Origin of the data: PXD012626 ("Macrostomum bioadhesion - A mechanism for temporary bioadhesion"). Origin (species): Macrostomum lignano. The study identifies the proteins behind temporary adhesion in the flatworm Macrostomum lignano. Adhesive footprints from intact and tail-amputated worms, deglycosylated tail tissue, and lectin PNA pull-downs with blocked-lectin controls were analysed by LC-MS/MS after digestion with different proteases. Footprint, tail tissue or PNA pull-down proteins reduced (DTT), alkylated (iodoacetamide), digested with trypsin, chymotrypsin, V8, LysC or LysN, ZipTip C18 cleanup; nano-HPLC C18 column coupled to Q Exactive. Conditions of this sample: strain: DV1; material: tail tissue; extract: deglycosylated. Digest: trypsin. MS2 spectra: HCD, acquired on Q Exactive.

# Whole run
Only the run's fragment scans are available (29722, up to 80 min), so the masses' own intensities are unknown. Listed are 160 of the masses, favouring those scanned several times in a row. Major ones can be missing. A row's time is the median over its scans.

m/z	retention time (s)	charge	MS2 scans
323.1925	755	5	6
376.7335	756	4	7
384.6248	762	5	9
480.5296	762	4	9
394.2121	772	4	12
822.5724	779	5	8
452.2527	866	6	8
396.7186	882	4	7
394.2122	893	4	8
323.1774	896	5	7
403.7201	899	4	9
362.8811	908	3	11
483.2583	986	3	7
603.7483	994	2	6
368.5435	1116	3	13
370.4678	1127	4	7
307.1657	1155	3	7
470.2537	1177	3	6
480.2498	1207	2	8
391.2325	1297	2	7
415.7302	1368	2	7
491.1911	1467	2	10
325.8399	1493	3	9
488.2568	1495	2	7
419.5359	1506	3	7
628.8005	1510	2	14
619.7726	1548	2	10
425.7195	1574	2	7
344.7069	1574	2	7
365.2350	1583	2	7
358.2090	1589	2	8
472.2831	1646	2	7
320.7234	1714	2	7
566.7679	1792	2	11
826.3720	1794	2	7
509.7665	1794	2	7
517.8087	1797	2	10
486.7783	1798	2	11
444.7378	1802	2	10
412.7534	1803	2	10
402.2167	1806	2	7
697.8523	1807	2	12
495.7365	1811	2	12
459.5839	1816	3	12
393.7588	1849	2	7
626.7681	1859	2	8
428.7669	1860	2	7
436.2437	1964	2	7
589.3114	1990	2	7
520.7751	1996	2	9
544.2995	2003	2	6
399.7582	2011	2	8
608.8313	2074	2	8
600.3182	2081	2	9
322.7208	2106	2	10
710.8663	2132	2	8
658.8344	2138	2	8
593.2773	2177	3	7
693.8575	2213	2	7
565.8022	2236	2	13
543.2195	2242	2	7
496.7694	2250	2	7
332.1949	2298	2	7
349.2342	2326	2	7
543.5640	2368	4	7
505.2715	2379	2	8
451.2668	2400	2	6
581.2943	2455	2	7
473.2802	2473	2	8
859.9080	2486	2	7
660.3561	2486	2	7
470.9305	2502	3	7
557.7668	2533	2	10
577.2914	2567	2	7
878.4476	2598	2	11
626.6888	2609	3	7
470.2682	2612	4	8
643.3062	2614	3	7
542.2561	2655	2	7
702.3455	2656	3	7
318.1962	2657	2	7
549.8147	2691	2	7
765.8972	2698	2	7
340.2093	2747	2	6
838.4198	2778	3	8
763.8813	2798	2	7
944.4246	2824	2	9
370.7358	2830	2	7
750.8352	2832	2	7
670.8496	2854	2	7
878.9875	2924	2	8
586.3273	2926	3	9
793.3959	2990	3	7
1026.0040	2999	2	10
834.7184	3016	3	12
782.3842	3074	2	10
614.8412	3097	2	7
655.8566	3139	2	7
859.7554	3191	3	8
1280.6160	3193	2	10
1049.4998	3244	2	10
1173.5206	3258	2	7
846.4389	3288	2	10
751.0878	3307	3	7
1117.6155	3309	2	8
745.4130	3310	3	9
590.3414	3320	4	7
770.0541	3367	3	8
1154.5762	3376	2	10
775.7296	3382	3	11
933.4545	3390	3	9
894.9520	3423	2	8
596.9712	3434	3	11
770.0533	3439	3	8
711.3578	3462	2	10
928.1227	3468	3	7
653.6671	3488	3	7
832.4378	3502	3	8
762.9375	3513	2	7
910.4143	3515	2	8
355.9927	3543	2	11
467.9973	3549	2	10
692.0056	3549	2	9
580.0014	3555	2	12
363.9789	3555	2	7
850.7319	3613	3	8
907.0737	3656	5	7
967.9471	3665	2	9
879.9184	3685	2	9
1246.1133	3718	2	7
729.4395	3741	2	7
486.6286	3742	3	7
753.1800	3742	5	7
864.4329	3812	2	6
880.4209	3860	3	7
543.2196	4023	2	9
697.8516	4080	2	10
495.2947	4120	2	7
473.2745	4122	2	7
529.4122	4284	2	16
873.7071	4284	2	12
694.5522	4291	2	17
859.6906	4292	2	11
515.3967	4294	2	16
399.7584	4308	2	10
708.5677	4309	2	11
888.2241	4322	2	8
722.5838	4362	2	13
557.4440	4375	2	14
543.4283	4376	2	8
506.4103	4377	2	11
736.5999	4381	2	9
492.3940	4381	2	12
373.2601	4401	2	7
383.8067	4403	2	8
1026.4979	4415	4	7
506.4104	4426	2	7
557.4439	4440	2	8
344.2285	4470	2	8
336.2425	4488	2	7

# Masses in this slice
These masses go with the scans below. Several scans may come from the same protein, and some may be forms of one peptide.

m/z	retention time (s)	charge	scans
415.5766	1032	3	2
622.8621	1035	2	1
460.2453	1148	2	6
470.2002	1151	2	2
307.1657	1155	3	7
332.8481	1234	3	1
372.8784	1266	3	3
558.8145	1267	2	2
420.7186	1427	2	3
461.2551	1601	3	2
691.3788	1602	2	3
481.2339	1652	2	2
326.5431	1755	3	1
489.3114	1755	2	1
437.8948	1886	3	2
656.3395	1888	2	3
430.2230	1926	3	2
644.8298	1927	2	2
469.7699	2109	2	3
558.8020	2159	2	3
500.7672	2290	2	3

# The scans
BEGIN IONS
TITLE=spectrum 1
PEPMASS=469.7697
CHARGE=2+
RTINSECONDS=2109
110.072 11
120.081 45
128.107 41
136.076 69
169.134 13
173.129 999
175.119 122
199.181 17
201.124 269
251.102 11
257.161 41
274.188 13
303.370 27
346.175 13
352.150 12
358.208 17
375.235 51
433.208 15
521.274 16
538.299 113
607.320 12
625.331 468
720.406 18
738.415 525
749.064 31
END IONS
Likeliest peptide: SIISYTVR - almost certain
Protein: VWFA domain-containing protein (A0A1I8JFZ9)
Matched peaks:
* 175.12 = y1
* 274.19 = y2
* 375.24 = y3
* 538.30 = y4
* 625.33 = y5
* 738.42 = y6
* 201.12 = b2
* 257.16 = y2-NH3
* 358.21 = y3-NH3
* 521.27 = y4-NH3
* 607.32 = y5-H2O
* 720.41 = y6-H2O
* 173.13 = a2
* 251.10 = int SY
* 352.15 = int SYT
* 136.08 = Imm-Y

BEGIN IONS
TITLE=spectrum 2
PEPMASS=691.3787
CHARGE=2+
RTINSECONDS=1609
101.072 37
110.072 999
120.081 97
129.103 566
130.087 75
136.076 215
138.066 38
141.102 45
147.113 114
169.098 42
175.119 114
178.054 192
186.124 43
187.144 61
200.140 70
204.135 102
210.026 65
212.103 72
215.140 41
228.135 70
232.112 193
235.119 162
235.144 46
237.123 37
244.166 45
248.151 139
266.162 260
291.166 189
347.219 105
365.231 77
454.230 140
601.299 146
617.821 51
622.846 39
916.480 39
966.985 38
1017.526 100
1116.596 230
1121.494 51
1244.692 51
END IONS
Likeliest peptide: HKVTTTIFYSGK - almost certain
Protein: VWFA domain-containing protein (A0A1I8JFZ9)
Matched peaks:
* 147.11 = y1
* 204.14 = y2
* 291.17 = y3
* 454.23 = y4
* 601.30 = y5
* 916.48 = y8
* 1017.53 = y9
* 1116.60 = y10
* 1244.69 = y11
* 622.85 = y11++
* 266.16 = b2
* 365.23 = b3
* 129.10 = y1-H2O
* 130.09 = y1-NH3
* 186.12 = y2-H2O
* 248.15 = b2-H2O
* 347.22 = b3-H2O
* 187.14 = int TI-CO
* 215.14 = int TI
* 110.07 = Imm-H
* 120.08 = Imm-F
* 136.08 = Imm-Y

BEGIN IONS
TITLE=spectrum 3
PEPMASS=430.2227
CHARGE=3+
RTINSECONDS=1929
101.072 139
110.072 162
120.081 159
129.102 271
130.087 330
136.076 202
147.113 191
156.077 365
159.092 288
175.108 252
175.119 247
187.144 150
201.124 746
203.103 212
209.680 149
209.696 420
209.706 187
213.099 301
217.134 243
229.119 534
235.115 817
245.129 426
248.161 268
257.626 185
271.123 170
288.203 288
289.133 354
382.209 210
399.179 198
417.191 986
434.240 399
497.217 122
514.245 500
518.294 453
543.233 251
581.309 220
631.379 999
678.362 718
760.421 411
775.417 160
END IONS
Likeliest peptide: C[+57.0215]KQPPPFWTK - almost certain
Protein: VWFA domain-containing protein (A0A1I8JFZ9)
Matched peaks:
* 147.11 = y1
* 248.16 = y2
* 434.24 = y3
* 581.31 = y4
* 678.36 = y5
* 775.42 = y6
* 289.13 = b2
* 417.19 = b3
* 514.25 = b4
* 257.63 = b4++
* 129.10 = y1-H2O
* 130.09 = y1-NH3
* 271.12 = b2-H2O
* 399.18 = b3-H2O
* 497.22 = b4-NH3
* 101.07 = Imm-Q
* 120.08 = Imm-F
* 159.09 = Imm-W

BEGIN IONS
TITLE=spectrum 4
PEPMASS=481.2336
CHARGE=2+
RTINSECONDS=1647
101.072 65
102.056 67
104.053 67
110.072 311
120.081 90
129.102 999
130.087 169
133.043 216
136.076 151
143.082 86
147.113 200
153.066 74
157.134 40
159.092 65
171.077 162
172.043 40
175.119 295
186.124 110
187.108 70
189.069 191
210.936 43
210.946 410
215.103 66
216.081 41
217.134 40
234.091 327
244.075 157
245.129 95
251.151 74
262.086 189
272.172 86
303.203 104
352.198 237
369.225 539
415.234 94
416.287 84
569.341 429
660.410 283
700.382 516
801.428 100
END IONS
Likeliest peptide: C[+57.0215]TMSLPPR - almost certain
Protein: VWFA domain-containing protein (A0A1I8JFZ9)
Matched peaks:
* 175.12 = y1
* 272.17 = y2
* 369.23 = y3
* 569.34 = y5
* 700.38 = y6
* 801.43 = y7
* 262.09 = b2
* 352.20 = y3-NH3
* 244.08 = b2-H2O
* 133.04 = a1
* 234.09 = a2
* 104.05 = Imm-M

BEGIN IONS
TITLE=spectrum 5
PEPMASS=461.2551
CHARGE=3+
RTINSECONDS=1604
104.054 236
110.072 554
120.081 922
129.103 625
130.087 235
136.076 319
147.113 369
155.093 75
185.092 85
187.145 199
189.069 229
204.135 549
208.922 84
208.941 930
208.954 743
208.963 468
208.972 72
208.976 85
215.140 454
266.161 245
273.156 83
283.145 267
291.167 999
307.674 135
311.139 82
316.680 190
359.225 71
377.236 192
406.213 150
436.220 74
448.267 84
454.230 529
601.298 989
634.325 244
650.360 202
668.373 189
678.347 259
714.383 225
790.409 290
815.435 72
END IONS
Same neutral mass as scan 2, in a different charge state and at about the same time. The peaks in common include scan 2's b2, y1, y2, y3, y4 and y5.
Likeliest peptide: HKVTTTIFYSGK - almost certain
Protein: VWFA domain-containing protein (A0A1I8JFZ9)
Matched peaks:
* 147.11 = y1
* 204.14 = y2
* 291.17 = y3
* 454.23 = y4
* 601.30 = y5
* 714.38 = y6
* 815.44 = y7
* 266.16 = b2
* 668.37 = b6
* 129.10 = y1-H2O
* 130.09 = y1-NH3
* 273.16 = y3-H2O
* 436.22 = y4-H2O
* 448.27 = b4-H2O
* 650.36 = b6-H2O
* 187.15 = int TI-CO
* 215.14 = int TI
* 283.15 = int FY-CO
* 311.14 = int FY
* 110.07 = Imm-H
* 120.08 = Imm-F
* 136.08 = Imm-Y

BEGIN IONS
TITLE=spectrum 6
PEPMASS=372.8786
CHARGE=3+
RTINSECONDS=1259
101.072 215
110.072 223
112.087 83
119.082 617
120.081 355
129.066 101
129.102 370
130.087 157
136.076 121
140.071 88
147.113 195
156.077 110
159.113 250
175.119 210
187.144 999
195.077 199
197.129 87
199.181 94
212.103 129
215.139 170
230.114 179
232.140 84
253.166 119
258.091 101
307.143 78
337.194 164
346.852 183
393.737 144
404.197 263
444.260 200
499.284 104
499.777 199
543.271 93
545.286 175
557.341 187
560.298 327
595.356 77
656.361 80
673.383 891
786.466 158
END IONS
Likeliest peptide: TQTIIRPC[+57.0215]K - almost certain
Protein: VWFA domain-containing protein (A0A1I8JFZ9)
Matched peaks:
* 147.11 = y1
* 307.14 = y2
* 404.20 = y3
* 560.30 = y4
* 673.38 = y5
* 337.19 = y5++
* 786.47 = y6
* 393.74 = y6++
* 444.26 = y7++
* 230.11 = b2
* 129.10 = y1-H2O
* 130.09 = y1-NH3
* 543.27 = y4-NH3
* 656.36 = y5-NH3
* 499.28 = y8-H2O++
* 499.78 = y8-NH3++
* 212.10 = b2-H2O
* 101.07 = Imm-Q
* 112.09 = Imm-R-NH3

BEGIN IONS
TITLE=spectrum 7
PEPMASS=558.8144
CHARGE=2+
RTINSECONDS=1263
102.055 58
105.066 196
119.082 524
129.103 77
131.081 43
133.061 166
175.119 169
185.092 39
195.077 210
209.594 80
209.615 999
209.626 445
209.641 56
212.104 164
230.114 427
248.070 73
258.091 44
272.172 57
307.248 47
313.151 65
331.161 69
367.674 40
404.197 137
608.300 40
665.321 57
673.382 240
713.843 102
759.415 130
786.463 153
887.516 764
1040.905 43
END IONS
Same neutral mass as scan 6, at another charge and at about the same time. The peaks in common include that scan's b2, y3, y5 and y6.
Likeliest peptide: TQTIIRPC[+57.0215]K - almost certain
Protein: VWFA domain-containing protein (A0A1I8JFZ9)
Matched peaks:
* 404.20 = y3
* 673.38 = y5
* 786.46 = y6
* 887.52 = y7
* 230.11 = b2
* 331.16 = b3
* 129.10 = y1-H2O
* 212.10 = b2-H2O
* 313.15 = b3-H2O

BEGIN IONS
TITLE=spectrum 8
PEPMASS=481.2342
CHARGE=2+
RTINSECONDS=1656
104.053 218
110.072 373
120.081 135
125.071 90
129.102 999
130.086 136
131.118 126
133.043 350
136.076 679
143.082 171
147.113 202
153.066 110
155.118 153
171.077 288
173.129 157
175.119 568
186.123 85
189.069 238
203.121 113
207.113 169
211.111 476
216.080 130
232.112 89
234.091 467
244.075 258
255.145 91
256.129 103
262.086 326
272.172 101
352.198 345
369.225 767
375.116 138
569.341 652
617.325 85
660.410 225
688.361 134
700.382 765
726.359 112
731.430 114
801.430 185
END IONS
Same precursor as scan 4 and at about the same time. Shared peaks include that scan's b2, y1, y2, y3, y5, y6 and y7.
Likeliest peptide: C[+57.0215]TMSLPPR - almost certain
Protein: VWFA domain-containing protein (A0A1I8JFZ9)
Matched peaks:
* 175.12 = y1
* 272.17 = y2
* 369.23 = y3
* 569.34 = y5
* 700.38 = y6
* 801.43 = y7
* 262.09 = b2
* 255.15 = y2-NH3
* 352.20 = y3-NH3
* 244.08 = b2-H2O
* 375.12 = b3-H2O
* 133.04 = a1
* 234.09 = a2
* 104.05 = Imm-M

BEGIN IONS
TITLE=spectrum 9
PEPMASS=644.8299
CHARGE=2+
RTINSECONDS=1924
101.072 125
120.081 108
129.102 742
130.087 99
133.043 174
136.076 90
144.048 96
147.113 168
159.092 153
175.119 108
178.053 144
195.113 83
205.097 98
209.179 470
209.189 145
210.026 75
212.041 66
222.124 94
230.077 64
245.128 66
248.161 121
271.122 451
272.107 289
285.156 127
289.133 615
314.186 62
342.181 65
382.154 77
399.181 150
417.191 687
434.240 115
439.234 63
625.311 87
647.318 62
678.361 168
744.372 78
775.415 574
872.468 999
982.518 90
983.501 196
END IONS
The same neutral mass as scan 3, at another charge and at about the same time. Shared peaks include scan 3's b2, b3, y1, y2, y3, y5 and y6.
Likeliest peptide: C[+57.0215]KQPPPFWTK - almost certain
Protein: VWFA domain-containing protein (A0A1I8JFZ9)
Matched peaks:
* 147.11 = y1
* 248.16 = y2
* 434.24 = y3
* 678.36 = y5
* 775.42 = y6
* 872.47 = y7
* 289.13 = b2
* 417.19 = b3
* 129.10 = y1-H2O
* 130.09 = y1-NH3
* 982.52 = y8-H2O
* 983.50 = y8-NH3
* 271.12 = b2-H2O
* 272.11 = b2-NH3
* 399.18 = b3-H2O
* 133.04 = a1
* 195.11 = int PP
* 245.13 = int PF
* 342.18 = int PPF
* 439.23 = int PPPF
* 625.31 = int PPPFW
* 101.07 = Imm-Q
* 120.08 = Imm-F
* 159.09 = Imm-W

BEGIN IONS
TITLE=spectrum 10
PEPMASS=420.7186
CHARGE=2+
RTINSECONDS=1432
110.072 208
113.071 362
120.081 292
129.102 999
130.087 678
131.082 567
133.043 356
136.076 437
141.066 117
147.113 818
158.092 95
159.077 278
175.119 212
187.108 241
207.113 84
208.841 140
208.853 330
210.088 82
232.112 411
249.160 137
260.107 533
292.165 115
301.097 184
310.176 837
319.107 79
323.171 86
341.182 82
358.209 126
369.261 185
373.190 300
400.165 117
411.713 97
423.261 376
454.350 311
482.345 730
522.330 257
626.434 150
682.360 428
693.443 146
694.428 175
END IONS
Likeliest peptide: GTC[+57.0215]VIYK - almost certain
Protein: VWFA domain-containing protein (A0A1I8JFZ9)
Matched peaks:
* 147.11 = y1
* 310.18 = y2
* 423.26 = y3
* 522.33 = y4
* 682.36 = y5
* 159.08 = b2
* 319.11 = b3
* 129.10 = y1-H2O
* 130.09 = y1-NH3
* 292.17 = y2-H2O
* 141.07 = b2-H2O
* 301.10 = b3-H2O
* 400.17 = b4-H2O
* 131.08 = a2
* 411.71 = precursor-H2O++
* 232.11 = int C[+57.0215]V-CO
* 260.11 = int C[+57.0215]V
* 373.19 = int C[+57.0215]VI
* 133.04 = Imm-C(cam)
* 136.08 = Imm-Y

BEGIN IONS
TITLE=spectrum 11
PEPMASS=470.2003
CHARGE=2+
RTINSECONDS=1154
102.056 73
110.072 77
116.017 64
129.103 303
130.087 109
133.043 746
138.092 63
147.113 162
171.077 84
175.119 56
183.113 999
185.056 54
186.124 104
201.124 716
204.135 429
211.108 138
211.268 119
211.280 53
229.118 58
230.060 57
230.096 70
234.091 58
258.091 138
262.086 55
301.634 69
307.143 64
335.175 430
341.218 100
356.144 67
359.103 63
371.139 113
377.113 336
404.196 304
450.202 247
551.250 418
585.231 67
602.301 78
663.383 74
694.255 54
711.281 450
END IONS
Likeliest peptide: EVC[+57.0215]TDMGK - almost certain
Protein: VWFA domain-containing protein (A0A1I8JFZ9)
Matched peaks:
* 147.11 = y1
* 204.14 = y2
* 335.18 = y3
* 450.20 = y4
* 551.25 = y5
* 711.28 = y6
* 356.14 = y6++
* 229.12 = b2
* 129.10 = y1-H2O
* 130.09 = y1-NH3
* 186.12 = y2-H2O
* 694.26 = y6-NH3
* 211.11 = b2-H2O
* 371.14 = b3-H2O
* 102.06 = a1
* 201.12 = a2
* 234.09 = int C[+57.0215]T-CO
* 262.09 = int C[+57.0215]T
* 359.10 = int C[+57.0215]TD-H2O
* 377.11 = int C[+57.0215]TD
* 133.04 = Imm-C(cam)

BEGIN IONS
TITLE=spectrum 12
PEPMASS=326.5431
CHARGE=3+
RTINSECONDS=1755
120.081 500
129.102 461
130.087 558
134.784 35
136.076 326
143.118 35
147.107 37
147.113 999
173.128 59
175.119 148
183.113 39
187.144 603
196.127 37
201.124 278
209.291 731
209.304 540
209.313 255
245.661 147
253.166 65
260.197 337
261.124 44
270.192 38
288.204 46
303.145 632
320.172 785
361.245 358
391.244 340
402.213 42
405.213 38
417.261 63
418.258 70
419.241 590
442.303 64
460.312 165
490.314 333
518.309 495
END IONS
Likeliest peptide: YRVVVTIK - almost certain
Protein: VWFA domain-containing protein (A0A1I8JFZ9)
Matched peaks:
* 147.11 = y1
* 260.20 = y2
* 361.25 = y3
* 460.31 = y4
* 320.17 = b2
* 419.24 = b3
* 518.31 = b4
* 129.10 = y1-H2O
* 130.09 = y1-NH3
* 442.30 = y4-H2O
* 303.15 = b2-NH3
* 402.21 = b3-NH3
* 391.24 = a3
* 490.31 = a4
* 173.13 = int VT-CO
* 183.11 = int VT-H2O
* 201.12 = int VT
* 136.08 = Imm-Y

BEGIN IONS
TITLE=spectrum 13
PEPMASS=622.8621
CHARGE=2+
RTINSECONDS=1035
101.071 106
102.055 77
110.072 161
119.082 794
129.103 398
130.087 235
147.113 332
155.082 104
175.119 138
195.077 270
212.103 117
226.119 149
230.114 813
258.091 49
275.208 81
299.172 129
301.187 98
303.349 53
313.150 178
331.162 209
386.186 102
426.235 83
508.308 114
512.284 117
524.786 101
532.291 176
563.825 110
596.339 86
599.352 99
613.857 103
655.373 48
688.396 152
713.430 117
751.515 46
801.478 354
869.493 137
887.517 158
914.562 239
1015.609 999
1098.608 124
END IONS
Relative to scan 7, this peptide measures about 128.10 Da heavier. The peaks in common include that scan's b2 and b3. Moved by the same mass: scan 7's y3 to 532.29 (y4 here), y5 to 801.48 (y6 here), y6 to 914.56 (y7 here), y7 to 1015.61 (y8 here).
Likeliest peptide: TQTIIRPC[+57.0215]KK - almost certain
Protein: VWFA domain-containing protein (A0A1I8JFZ9)
Matched peaks:
* 147.11 = y1
* 275.21 = y2
* 532.29 = y4
* 688.40 = y5
* 801.48 = y6
* 914.56 = y7
* 1015.61 = y8
* 508.31 = y8++
* 230.11 = b2
* 331.16 = b3
* 713.43 = b6
* 1098.61 = b9
* 129.10 = y1-H2O
* 130.09 = y1-NH3
* 563.83 = y9-NH3++
* 212.10 = b2-H2O
* 313.15 = b3-H2O
* 426.24 = b4-H2O
* 613.86 = precursor-H2O++
* 258.09 = int PC[+57.0215]
* 386.19 = int PC[+57.0215]K
* 101.07 = Imm-Q

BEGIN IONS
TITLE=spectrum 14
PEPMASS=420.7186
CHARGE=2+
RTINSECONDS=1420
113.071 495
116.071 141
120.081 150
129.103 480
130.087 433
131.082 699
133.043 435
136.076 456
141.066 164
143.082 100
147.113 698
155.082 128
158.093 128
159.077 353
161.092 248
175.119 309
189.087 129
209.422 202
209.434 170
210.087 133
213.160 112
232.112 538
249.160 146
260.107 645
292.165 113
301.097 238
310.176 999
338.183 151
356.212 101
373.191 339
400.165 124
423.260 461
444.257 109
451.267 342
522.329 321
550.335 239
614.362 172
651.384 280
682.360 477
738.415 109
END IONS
The same precursor as scan 10 and at about the same time. The peaks in common include scan 10's b2, y1, y2, y3, y4 and y5.
Likeliest peptide: GTC[+57.0215]VIYK - almost certain
Protein: VWFA domain-containing protein (A0A1I8JFZ9)
Matched peaks:
* 147.11 = y1
* 310.18 = y2
* 423.26 = y3
* 522.33 = y4
* 682.36 = y5
* 159.08 = b2
* 129.10 = y1-H2O
* 130.09 = y1-NH3
* 292.17 = y2-H2O
* 141.07 = b2-H2O
* 301.10 = b3-H2O
* 400.17 = b4-H2O
* 131.08 = a2
* 213.16 = int VI
* 232.11 = int C[+57.0215]V-CO
* 260.11 = int C[+57.0215]V
* 373.19 = int C[+57.0215]VI
* 133.04 = Imm-C(cam)
* 136.08 = Imm-Y

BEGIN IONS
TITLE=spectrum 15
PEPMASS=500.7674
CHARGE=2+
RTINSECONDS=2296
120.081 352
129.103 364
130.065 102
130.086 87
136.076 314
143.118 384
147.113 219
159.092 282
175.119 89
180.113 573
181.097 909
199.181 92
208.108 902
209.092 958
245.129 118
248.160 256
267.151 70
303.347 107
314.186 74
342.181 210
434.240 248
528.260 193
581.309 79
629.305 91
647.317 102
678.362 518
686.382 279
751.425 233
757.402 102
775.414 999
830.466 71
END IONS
Against scan 9, this peptide measures about 288.12 Da lighter. Recurring here: that scan's y1, y2, y3, y5 and y6.
Likeliest peptide: QPPPFWTK - almost certain
Protein: VWFA domain-containing protein (A0A1I8JFZ9)
Matched peaks:
* 147.11 = y1
* 248.16 = y2
* 434.24 = y3
* 581.31 = y4
* 678.36 = y5
* 775.41 = y6
* 129.10 = y1-H2O
* 130.09 = y1-NH3
* 757.40 = y6-H2O
* 208.11 = b2-H2O
* 209.09 = b2-NH3
* 245.13 = int PF
* 342.18 = int PPF
* 528.26 = int PPFW
* 629.31 = int PPFWT
* 120.08 = Imm-F
* 159.09 = Imm-W

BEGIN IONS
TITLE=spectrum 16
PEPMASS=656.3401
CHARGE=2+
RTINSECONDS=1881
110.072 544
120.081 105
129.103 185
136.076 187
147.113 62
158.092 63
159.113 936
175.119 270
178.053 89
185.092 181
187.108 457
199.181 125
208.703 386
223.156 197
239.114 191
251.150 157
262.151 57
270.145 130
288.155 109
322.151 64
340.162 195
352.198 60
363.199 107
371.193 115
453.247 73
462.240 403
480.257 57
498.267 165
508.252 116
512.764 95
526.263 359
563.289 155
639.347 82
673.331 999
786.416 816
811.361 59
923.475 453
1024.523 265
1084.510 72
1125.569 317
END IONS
Likeliest peptide: SVTTHIFYTSR - almost certain
Protein: VWFA domain-containing protein (A0A1I8JFZ9)
Matched peaks:
* 175.12 = y1
* 262.15 = y2
* 363.20 = y3
* 673.33 = y5
* 923.48 = y7
* 462.24 = y7++
* 1024.52 = y8
* 512.76 = y8++
* 1125.57 = y9
* 563.29 = y9++
* 187.11 = b2
* 288.16 = b3
* 526.26 = b5
* 639.35 = b6
* 786.42 = b7
* 158.09 = y1-NH3
* 270.15 = b3-H2O
* 371.19 = b4-H2O
* 508.25 = b5-H2O
* 159.11 = a2
* 498.27 = a5
* 223.16 = int HI-CO
* 239.11 = int TH
* 251.15 = int HI
* 322.15 = int TTH-H2O
* 340.16 = int TTH
* 352.20 = int THI
* 453.25 = int TTHI
* 110.07 = Imm-H
* 120.08 = Imm-F
* 136.08 = Imm-Y

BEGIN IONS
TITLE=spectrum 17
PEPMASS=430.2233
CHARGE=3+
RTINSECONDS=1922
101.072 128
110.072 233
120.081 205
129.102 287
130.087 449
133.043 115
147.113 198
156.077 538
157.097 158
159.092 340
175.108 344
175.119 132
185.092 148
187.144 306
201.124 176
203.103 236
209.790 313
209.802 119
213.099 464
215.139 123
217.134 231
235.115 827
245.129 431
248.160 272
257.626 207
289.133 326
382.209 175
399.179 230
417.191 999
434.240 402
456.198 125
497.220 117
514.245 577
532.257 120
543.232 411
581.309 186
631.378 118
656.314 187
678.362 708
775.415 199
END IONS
The same precursor as scan 3 and at about the same time. Shared peaks include scan 3's b4, b4++, y1, y2, y3, y4, y5 and y6.
Likeliest peptide: C[+57.0215]KQPPPFWTK - almost certain
Protein: VWFA domain-containing protein (A0A1I8JFZ9)
Matched peaks:
* 147.11 = y1
* 248.16 = y2
* 434.24 = y3
* 581.31 = y4
* 678.36 = y5
* 775.42 = y6
* 289.13 = b2
* 417.19 = b3
* 514.25 = b4
* 257.63 = b4++
* 129.10 = y1-H2O
* 130.09 = y1-NH3
* 399.18 = b3-H2O
* 497.22 = b4-NH3
* 133.04 = a1
* 217.13 = int PF-CO
* 245.13 = int PF
* 532.26 = int PFWT
* 101.07 = Imm-Q
* 120.08 = Imm-F
* 159.09 = Imm-W

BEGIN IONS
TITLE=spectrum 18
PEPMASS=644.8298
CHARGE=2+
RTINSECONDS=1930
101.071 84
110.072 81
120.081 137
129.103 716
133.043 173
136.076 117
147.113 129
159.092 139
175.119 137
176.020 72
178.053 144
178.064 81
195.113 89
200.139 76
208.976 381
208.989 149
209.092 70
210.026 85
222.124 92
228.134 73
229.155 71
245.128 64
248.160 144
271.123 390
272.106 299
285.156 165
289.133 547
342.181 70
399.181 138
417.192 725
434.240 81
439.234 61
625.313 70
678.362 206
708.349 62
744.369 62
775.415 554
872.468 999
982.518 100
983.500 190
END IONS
Same precursor as scan 9 and at about the same time. Recurring here: scan 9's b2, b3, y1, y2, y3, y5, y6 and y7.
Likeliest peptide: C[+57.0215]KQPPPFWTK - almost certain
Protein: VWFA domain-containing protein (A0A1I8JFZ9)
Matched peaks:
* 147.11 = y1
* 248.16 = y2
* 434.24 = y3
* 678.36 = y5
* 775.42 = y6
* 872.47 = y7
* 289.13 = b2
* 417.19 = b3
* 708.35 = b6
* 129.10 = y1-H2O
* 982.52 = y8-H2O
* 983.50 = y8-NH3
* 271.12 = b2-H2O
* 272.11 = b2-NH3
* 399.18 = b3-H2O
* 133.04 = a1
* 195.11 = int PP
* 245.13 = int PF
* 342.18 = int PPF
* 439.23 = int PPPF
* 625.31 = int PPPFW
* 101.07 = Imm-Q
* 120.08 = Imm-F
* 159.09 = Imm-W

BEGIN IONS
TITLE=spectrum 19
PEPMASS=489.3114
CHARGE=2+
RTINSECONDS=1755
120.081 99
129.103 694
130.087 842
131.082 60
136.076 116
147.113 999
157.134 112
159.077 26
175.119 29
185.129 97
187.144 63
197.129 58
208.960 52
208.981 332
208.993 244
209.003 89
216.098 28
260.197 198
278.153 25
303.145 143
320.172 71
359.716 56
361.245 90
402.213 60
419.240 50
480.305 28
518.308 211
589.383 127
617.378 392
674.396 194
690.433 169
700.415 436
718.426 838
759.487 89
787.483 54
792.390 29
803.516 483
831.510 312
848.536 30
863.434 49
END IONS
The same neutral mass as scan 12, in a different charge state and at about the same time. Recurring here: scan 12's b2, b3, b4, y1, y2 and y3.
Likeliest peptide: YRVVVTIK - almost certain
Protein: VWFA domain-containing protein (A0A1I8JFZ9)
Matched peaks:
* 147.11 = y1
* 260.20 = y2
* 361.25 = y3
* 320.17 = b2
* 419.24 = b3
* 518.31 = b4
* 617.38 = b5
* 718.43 = b6
* 359.72 = b6++
* 831.51 = b7
* 129.10 = y1-H2O
* 130.09 = y1-NH3
* 303.15 = b2-NH3
* 402.21 = b3-NH3
* 700.42 = b6-H2O
* 589.38 = a5
* 690.43 = a6
* 803.52 = a7
* 480.31 = precursor-H2O++
* 136.08 = Imm-Y

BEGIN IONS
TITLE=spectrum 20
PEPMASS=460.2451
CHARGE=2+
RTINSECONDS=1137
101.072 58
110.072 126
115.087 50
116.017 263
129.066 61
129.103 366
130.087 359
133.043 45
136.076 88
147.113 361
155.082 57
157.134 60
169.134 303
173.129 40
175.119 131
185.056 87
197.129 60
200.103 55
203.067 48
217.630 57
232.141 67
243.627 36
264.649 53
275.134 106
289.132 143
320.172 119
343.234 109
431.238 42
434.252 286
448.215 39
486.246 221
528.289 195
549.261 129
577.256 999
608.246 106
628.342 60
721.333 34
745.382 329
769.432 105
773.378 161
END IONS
Likeliest peptide: RYPC[+57.0215]PVK - more likely than not
Protein: VWFA domain-containing protein (A0A1I8JFZ9), if the peptide is right
Matched peaks:
* 147.11 = y1
* 343.23 = y3
* 320.17 = b2
* 577.26 = b4
* 289.13 = b4++
* 773.38 = b6
* 129.10 = y1-H2O
* 130.09 = y1-NH3
* 549.26 = a4
* 745.38 = a6
* 169.13 = int PV-CO
* 197.13 = int PV
* 133.04 = Imm-C(cam)
* 136.08 = Imm-Y

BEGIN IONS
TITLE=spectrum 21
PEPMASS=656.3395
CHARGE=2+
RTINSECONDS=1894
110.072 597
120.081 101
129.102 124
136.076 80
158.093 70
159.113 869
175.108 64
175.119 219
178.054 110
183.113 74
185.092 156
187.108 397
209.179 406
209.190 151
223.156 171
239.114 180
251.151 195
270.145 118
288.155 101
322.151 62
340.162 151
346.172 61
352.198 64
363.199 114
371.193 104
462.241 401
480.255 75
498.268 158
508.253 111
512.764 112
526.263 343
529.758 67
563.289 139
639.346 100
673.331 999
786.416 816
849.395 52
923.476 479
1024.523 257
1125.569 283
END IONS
The same precursor as scan 16 and at about the same time. Recurring here: that scan's y3, y5, y7, y7++, y8, y8++, y9 and y9++.
Likeliest peptide: SVTTHIFYTSR - almost certain
Protein: VWFA domain-containing protein (A0A1I8JFZ9)
Matched peaks:
* 175.12 = y1
* 363.20 = y3
* 673.33 = y5
* 923.48 = y7
* 462.24 = y7++
* 1024.52 = y8
* 512.76 = y8++
* 1125.57 = y9
* 563.29 = y9++
* 187.11 = b2
* 288.16 = b3
* 526.26 = b5
* 639.35 = b6
* 786.42 = b7
* 158.09 = y1-NH3
* 346.17 = y3-NH3
* 270.15 = b3-H2O
* 371.19 = b4-H2O
* 508.25 = b5-H2O
* 159.11 = a2
* 498.27 = a5
* 223.16 = int HI-CO
* 239.11 = int TH
* 251.15 = int HI
* 322.15 = int TTH-H2O
* 340.16 = int TTH
* 352.20 = int THI
* 110.07 = Imm-H
* 120.08 = Imm-F
* 136.08 = Imm-Y

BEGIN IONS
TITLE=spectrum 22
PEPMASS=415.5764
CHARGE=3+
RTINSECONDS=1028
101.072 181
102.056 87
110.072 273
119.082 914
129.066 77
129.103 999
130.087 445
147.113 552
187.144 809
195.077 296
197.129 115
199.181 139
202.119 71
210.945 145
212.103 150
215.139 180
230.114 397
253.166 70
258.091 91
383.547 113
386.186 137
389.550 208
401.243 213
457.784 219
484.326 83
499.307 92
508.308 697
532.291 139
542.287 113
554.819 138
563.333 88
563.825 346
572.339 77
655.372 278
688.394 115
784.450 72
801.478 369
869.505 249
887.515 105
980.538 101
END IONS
The same neutral mass as scan 13, in a different charge state and at about the same time. The peaks in common include that scan's b2, y1, y4, y5, y6 and y8++.
Likeliest peptide: TQTIIRPC[+57.0215]KK - almost certain
Protein: VWFA domain-containing protein (A0A1I8JFZ9)
Matched peaks:
* 147.11 = y1
* 532.29 = y4
* 688.39 = y5
* 801.48 = y6
* 401.24 = y6++
* 457.78 = y7++
* 508.31 = y8++
* 572.34 = y9++
* 230.11 = b2
* 129.10 = y1-H2O
* 130.09 = y1-NH3
* 784.45 = y6-NH3
* 499.31 = y8-H2O++
* 563.33 = y9-H2O++
* 563.83 = y9-NH3++
* 212.10 = b2-H2O
* 202.12 = a2
* 187.14 = int TI-CO
* 197.13 = int TI-H2O
* 215.14 = int TI
* 258.09 = int PC[+57.0215]
* 386.19 = int PC[+57.0215]K
* 484.33 = int TIIR
* 542.29 = int RPC[+57.0215]K
* 101.07 = Imm-Q

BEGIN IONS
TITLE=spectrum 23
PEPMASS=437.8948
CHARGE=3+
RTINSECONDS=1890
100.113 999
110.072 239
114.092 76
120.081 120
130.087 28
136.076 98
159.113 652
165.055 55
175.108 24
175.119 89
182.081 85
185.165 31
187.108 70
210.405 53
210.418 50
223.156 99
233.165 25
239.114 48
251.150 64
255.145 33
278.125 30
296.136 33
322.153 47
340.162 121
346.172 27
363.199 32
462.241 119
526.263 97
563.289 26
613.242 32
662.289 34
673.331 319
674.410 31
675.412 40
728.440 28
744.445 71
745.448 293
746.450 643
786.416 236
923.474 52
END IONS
The same neutral mass as scan 21, in a different charge state and at about the same time. Recurring here: that scan's b5, b7, y1, y3, y5, y7, y7++ and y9++.
Likeliest peptide: SVTTHIFYTSR - almost certain
Protein: VWFA domain-containing protein (A0A1I8JFZ9)
Matched peaks:
* 175.12 = y1
* 363.20 = y3
* 673.33 = y5
* 923.47 = y7
* 462.24 = y7++
* 563.29 = y9++
* 187.11 = b2
* 526.26 = b5
* 786.42 = b7
* 346.17 = y3-NH3
* 159.11 = a2
* 223.16 = int HI-CO
* 239.11 = int TH
* 251.15 = int HI
* 322.15 = int TTH-H2O
* 340.16 = int TTH
* 110.07 = Imm-H
* 120.08 = Imm-F
* 136.08 = Imm-Y

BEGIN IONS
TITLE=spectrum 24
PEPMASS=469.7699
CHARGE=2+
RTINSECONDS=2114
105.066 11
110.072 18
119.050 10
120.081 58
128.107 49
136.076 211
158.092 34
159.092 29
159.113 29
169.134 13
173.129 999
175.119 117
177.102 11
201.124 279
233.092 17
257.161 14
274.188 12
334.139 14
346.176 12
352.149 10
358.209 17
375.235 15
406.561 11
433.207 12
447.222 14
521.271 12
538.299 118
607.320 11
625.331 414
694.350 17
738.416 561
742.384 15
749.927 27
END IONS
Same precursor as scan 1 and at about the same time. Recurring here: that scan's b2, y1, y2, y3, y4, y5 and y6.
Likeliest peptide: SIISYTVR - almost certain
Protein: VWFA domain-containing protein (A0A1I8JFZ9)
Matched peaks:
* 175.12 = y1
* 274.19 = y2
* 375.24 = y3
* 538.30 = y4
* 625.33 = y5
* 738.42 = y6
* 201.12 = b2
* 158.09 = y1-NH3
* 257.16 = y2-NH3
* 358.21 = y3-NH3
* 521.27 = y4-NH3
* 607.32 = y5-H2O
* 173.13 = a2
* 334.14 = int SYT-H2O
* 352.15 = int SYT
* 136.08 = Imm-Y

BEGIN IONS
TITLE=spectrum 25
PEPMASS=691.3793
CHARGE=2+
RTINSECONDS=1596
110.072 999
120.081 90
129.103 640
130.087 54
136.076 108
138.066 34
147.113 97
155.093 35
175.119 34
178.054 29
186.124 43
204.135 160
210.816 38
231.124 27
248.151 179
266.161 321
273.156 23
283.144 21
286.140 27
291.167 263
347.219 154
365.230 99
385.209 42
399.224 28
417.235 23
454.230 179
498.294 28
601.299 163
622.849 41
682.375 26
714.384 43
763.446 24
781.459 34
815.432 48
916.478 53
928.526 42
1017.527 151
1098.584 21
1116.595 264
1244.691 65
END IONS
The same neutral mass as scan 5, at another charge and at about the same time. The peaks in common include scan 5's b2, y1, y2, y3, y4, y5, y6 and y7.
Likeliest peptide: HKVTTTIFYSGK - almost certain
Protein: VWFA domain-containing protein (A0A1I8JFZ9)
Matched peaks:
* 147.11 = y1
* 204.14 = y2
* 291.17 = y3
* 454.23 = y4
* 601.30 = y5
* 714.38 = y6
* 815.43 = y7
* 916.48 = y8
* 1017.53 = y9
* 1116.60 = y10
* 1244.69 = y11
* 622.85 = y11++
* 266.16 = b2
* 365.23 = b3
* 781.46 = b7
* 928.53 = b8
* 129.10 = y1-H2O
* 130.09 = y1-NH3
* 186.12 = y2-H2O
* 273.16 = y3-H2O
* 1098.58 = y10-H2O
* 248.15 = b2-H2O
* 347.22 = b3-H2O
* 763.45 = b7-H2O
* 682.38 = precursor-H2O++
* 417.24 = int TTTI
* 110.07 = Imm-H
* 120.08 = Imm-F
* 136.08 = Imm-Y

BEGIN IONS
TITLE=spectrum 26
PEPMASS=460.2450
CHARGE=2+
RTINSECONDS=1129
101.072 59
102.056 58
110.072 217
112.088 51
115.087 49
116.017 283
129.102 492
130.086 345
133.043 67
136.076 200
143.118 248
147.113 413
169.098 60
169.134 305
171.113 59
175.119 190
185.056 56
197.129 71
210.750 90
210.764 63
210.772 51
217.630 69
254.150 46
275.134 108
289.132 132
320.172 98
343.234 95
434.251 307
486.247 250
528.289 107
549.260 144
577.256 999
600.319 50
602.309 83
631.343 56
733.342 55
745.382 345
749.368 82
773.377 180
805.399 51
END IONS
Likeliest peptide: RYPC[+57.0215]PVK - more likely than not
Protein: VWFA domain-containing protein (A0A1I8JFZ9), if the peptide is right
Matched peaks:
* 147.11 = y1
* 343.23 = y3
* 600.32 = y5
* 320.17 = b2
* 577.26 = b4
* 289.13 = b4++
* 773.38 = b6
* 129.10 = y1-H2O
* 130.09 = y1-NH3
* 549.26 = a4
* 745.38 = a6
* 169.13 = int PV-CO
* 197.13 = int PV
* 112.09 = Imm-R-NH3
* 133.04 = Imm-C(cam)
* 136.08 = Imm-Y

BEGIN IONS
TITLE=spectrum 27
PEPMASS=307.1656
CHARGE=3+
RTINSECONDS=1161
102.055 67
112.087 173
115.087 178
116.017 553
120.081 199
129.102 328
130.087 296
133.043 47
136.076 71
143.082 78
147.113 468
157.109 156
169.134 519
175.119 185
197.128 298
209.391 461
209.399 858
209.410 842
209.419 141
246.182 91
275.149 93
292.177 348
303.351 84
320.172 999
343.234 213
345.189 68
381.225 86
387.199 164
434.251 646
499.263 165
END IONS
Likeliest peptide: RYPC[+57.0215]PVK - almost certain
Protein: VWFA domain-containing protein (A0A1I8JFZ9)
Matched peaks:
* 147.11 = y1
* 246.18 = y2
* 343.23 = y3
* 320.17 = b2
* 129.10 = y1-H2O
* 130.09 = y1-NH3
* 292.18 = a2
* 112.09 = Imm-R-NH3
* 133.04 = Imm-C(cam)
* 136.08 = Imm-Y

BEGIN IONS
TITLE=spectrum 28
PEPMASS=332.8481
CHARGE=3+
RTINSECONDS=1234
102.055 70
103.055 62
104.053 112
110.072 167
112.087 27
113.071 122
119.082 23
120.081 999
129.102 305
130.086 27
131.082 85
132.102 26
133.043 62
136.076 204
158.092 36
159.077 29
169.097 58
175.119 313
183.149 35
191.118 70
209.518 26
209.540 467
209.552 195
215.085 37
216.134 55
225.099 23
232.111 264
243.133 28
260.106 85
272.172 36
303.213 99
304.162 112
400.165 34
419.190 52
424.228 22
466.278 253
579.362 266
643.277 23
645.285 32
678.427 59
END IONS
Compared with scan 10, the neutral mass is about 156.10 Da heavier. The peaks in common include scan 10's b2. Moved by the same mass: scan 10's y1 to 303.21 (y2 here), y2 to 466.28 (y3 here), y3 to 579.36 (y4 here), y4 to 678.43 (y5 here).
Likeliest peptide: GTC[+57.0215]VIYKR - highly likely
Protein: VWFA domain-containing protein (A0A1I8JFZ9)
Matched peaks:
* 175.12 = y1
* 303.21 = y2
* 466.28 = y3
* 579.36 = y4
* 678.43 = y5
* 159.08 = b2
* 158.09 = y1-NH3
* 400.17 = b4-H2O
* 131.08 = a2
* 112.09 = Imm-R-NH3
* 133.04 = Imm-C(cam)
* 136.08 = Imm-Y

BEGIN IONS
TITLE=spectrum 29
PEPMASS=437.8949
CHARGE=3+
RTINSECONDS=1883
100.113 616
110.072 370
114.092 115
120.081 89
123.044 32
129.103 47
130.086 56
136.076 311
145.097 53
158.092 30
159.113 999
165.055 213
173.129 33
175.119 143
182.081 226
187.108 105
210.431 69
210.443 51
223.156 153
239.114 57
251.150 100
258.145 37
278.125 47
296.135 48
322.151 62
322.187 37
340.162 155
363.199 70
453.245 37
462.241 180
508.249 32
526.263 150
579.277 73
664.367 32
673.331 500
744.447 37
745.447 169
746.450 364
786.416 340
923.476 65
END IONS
The same precursor as scan 23 and at about the same time. The peaks in common include scan 23's b2, b5, b7, y1, y3, y5, y7 and y7++.
Likeliest peptide: SVTTHIFYTSR - almost certain
Protein: VWFA domain-containing protein (A0A1I8JFZ9)
Matched peaks:
* 175.12 = y1
* 363.20 = y3
* 673.33 = y5
* 923.48 = y7
* 462.24 = y7++
* 187.11 = b2
* 526.26 = b5
* 786.42 = b7
* 158.09 = y1-NH3
* 508.25 = b5-H2O
* 159.11 = a2
* 223.16 = int HI-CO
* 239.11 = int TH
* 251.15 = int HI
* 322.15 = int TTH-H2O
* 340.16 = int TTH
* 453.25 = int TTHI
* 110.07 = Imm-H
* 120.08 = Imm-F
* 136.08 = Imm-Y

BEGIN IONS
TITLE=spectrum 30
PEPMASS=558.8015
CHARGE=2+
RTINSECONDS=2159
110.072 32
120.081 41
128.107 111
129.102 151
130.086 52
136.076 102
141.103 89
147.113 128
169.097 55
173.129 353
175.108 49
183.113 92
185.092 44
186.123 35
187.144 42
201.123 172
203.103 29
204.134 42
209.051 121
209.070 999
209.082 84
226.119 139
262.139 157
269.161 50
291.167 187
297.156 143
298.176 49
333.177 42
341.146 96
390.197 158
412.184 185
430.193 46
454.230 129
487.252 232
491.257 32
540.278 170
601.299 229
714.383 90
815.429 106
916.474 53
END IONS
Relative to scan 2, the neutral mass is about 265.15 Da lighter. The peaks in common include that scan's y1, y2, y3, y4, y5 and y8.
Likeliest peptide: VTTTIFYSGK - almost certain
Protein: VWFA domain-containing protein (A0A1I8JFZ9)
Matched peaks:
* 147.11 = y1
* 204.13 = y2
* 291.17 = y3
* 454.23 = y4
* 601.30 = y5
* 714.38 = y6
* 815.43 = y7
* 916.47 = y8
* 201.12 = b2
* 129.10 = y1-H2O
* 130.09 = y1-NH3
* 186.12 = y2-H2O
* 183.11 = b2-H2O
* 173.13 = a2
* 120.08 = Imm-F
* 136.08 = Imm-Y

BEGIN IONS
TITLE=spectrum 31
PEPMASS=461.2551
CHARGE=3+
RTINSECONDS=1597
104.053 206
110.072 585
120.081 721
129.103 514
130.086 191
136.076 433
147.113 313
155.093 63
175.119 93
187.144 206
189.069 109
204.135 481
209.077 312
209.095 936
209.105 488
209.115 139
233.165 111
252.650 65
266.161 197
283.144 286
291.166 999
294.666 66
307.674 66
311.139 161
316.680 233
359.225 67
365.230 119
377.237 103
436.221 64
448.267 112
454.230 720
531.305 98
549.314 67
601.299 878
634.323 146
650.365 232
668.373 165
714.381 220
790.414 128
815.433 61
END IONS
The same precursor as scan 5 and at about the same time. Shared peaks include scan 5's b6, y1, y2, y3, y4, y5, y6 and y7.
Likeliest peptide: HKVTTTIFYSGK - almost certain
Protein: VWFA domain-containing protein (A0A1I8JFZ9)
Matched peaks:
* 147.11 = y1
* 204.14 = y2
* 291.17 = y3
* 454.23 = y4
* 601.30 = y5
* 714.38 = y6
* 815.43 = y7
* 266.16 = b2
* 365.23 = b3
* 668.37 = b6
* 129.10 = y1-H2O
* 130.09 = y1-NH3
* 436.22 = y4-H2O
* 448.27 = b4-H2O
* 549.31 = b5-H2O
* 650.37 = b6-H2O
* 283.14 = int FY-CO
* 311.14 = int FY
* 110.07 = Imm-H
* 120.08 = Imm-F
* 136.08 = Imm-Y

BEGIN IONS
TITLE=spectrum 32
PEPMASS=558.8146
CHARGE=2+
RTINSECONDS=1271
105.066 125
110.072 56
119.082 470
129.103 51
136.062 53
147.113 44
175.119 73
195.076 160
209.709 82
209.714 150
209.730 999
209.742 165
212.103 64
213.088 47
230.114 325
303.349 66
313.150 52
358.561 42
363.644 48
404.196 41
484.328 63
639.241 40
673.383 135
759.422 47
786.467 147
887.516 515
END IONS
The same precursor as scan 7 and at about the same time. Recurring here: that scan's b2, y3, y5, y6 and y7.
Likeliest peptide: TQTIIRPC[+57.0215]K - almost certain
Protein: VWFA domain-containing protein (A0A1I8JFZ9)
Matched peaks:
* 147.11 = y1
* 404.20 = y3
* 673.38 = y5
* 786.47 = y6
* 887.52 = y7
* 230.11 = b2
* 129.10 = y1-H2O
* 212.10 = b2-H2O
* 213.09 = b2-NH3
* 313.15 = b3-H2O
* 484.33 = int TIIR

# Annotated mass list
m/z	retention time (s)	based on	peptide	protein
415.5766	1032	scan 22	TQTIIRPC[+57.0215]KK	VWFA domain-containing protein (A0A1I8JFZ9)
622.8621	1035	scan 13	TQTIIRPC[+57.0215]KK	VWFA domain-containing protein (A0A1I8JFZ9)
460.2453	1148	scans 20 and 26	RYPC[+57.0215]PVK (uncertain)	VWFA domain-containing protein (A0A1I8JFZ9), if the peptide is right
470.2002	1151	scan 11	EVC[+57.0215]TDMGK	VWFA domain-containing protein (A0A1I8JFZ9)
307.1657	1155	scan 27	RYPC[+57.0215]PVK	VWFA domain-containing protein (A0A1I8JFZ9)
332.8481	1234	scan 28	GTC[+57.0215]VIYKR	VWFA domain-containing protein (A0A1I8JFZ9)
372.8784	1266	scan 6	TQTIIRPC[+57.0215]K	VWFA domain-containing protein (A0A1I8JFZ9)
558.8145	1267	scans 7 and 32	TQTIIRPC[+57.0215]K	VWFA domain-containing protein (A0A1I8JFZ9)
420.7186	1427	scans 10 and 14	GTC[+57.0215]VIYK	VWFA domain-containing protein (A0A1I8JFZ9)
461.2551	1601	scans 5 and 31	HKVTTTIFYSGK	VWFA domain-containing protein (A0A1I8JFZ9)
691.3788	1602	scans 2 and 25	HKVTTTIFYSGK	VWFA domain-containing protein (A0A1I8JFZ9)
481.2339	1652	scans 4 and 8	C[+57.0215]TMSLPPR	VWFA domain-containing protein (A0A1I8JFZ9)
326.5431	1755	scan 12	YRVVVTIK	VWFA domain-containing protein (A0A1I8JFZ9)
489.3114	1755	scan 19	YRVVVTIK	VWFA domain-containing protein (A0A1I8JFZ9)
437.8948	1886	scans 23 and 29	SVTTHIFYTSR	VWFA domain-containing protein (A0A1I8JFZ9)
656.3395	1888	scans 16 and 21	SVTTHIFYTSR	VWFA domain-containing protein (A0A1I8JFZ9)
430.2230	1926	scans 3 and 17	C[+57.0215]KQPPPFWTK	VWFA domain-containing protein (A0A1I8JFZ9)
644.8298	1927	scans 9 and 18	C[+57.0215]KQPPPFWTK	VWFA domain-containing protein (A0A1I8JFZ9)
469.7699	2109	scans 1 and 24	SIISYTVR	VWFA domain-containing protein (A0A1I8JFZ9)
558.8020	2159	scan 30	VTTTIFYSGK	VWFA domain-containing protein (A0A1I8JFZ9)
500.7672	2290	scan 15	QPPPFWTK	VWFA domain-containing protein (A0A1I8JFZ9)

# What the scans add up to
- Scans 1, 2, 3, 4, 5, 6, 7, 8, 9, 10, 11, 12, 13, 14, 15, 16, 17, 18, 19, 21, 22, 23, 24, 25, 27, 28, 29, 30, 31 and 32: 14 peptides of VWFA domain-containing protein (A0A1I8JFZ9). These scans cover residues 732-739, 835-845, 848-855, 889-896, 912-918, 922-931, 939-946, 979-988, 1008-1015 and 1044-1055 of its 5061 residues. Scans 20 and 26 may belong here too.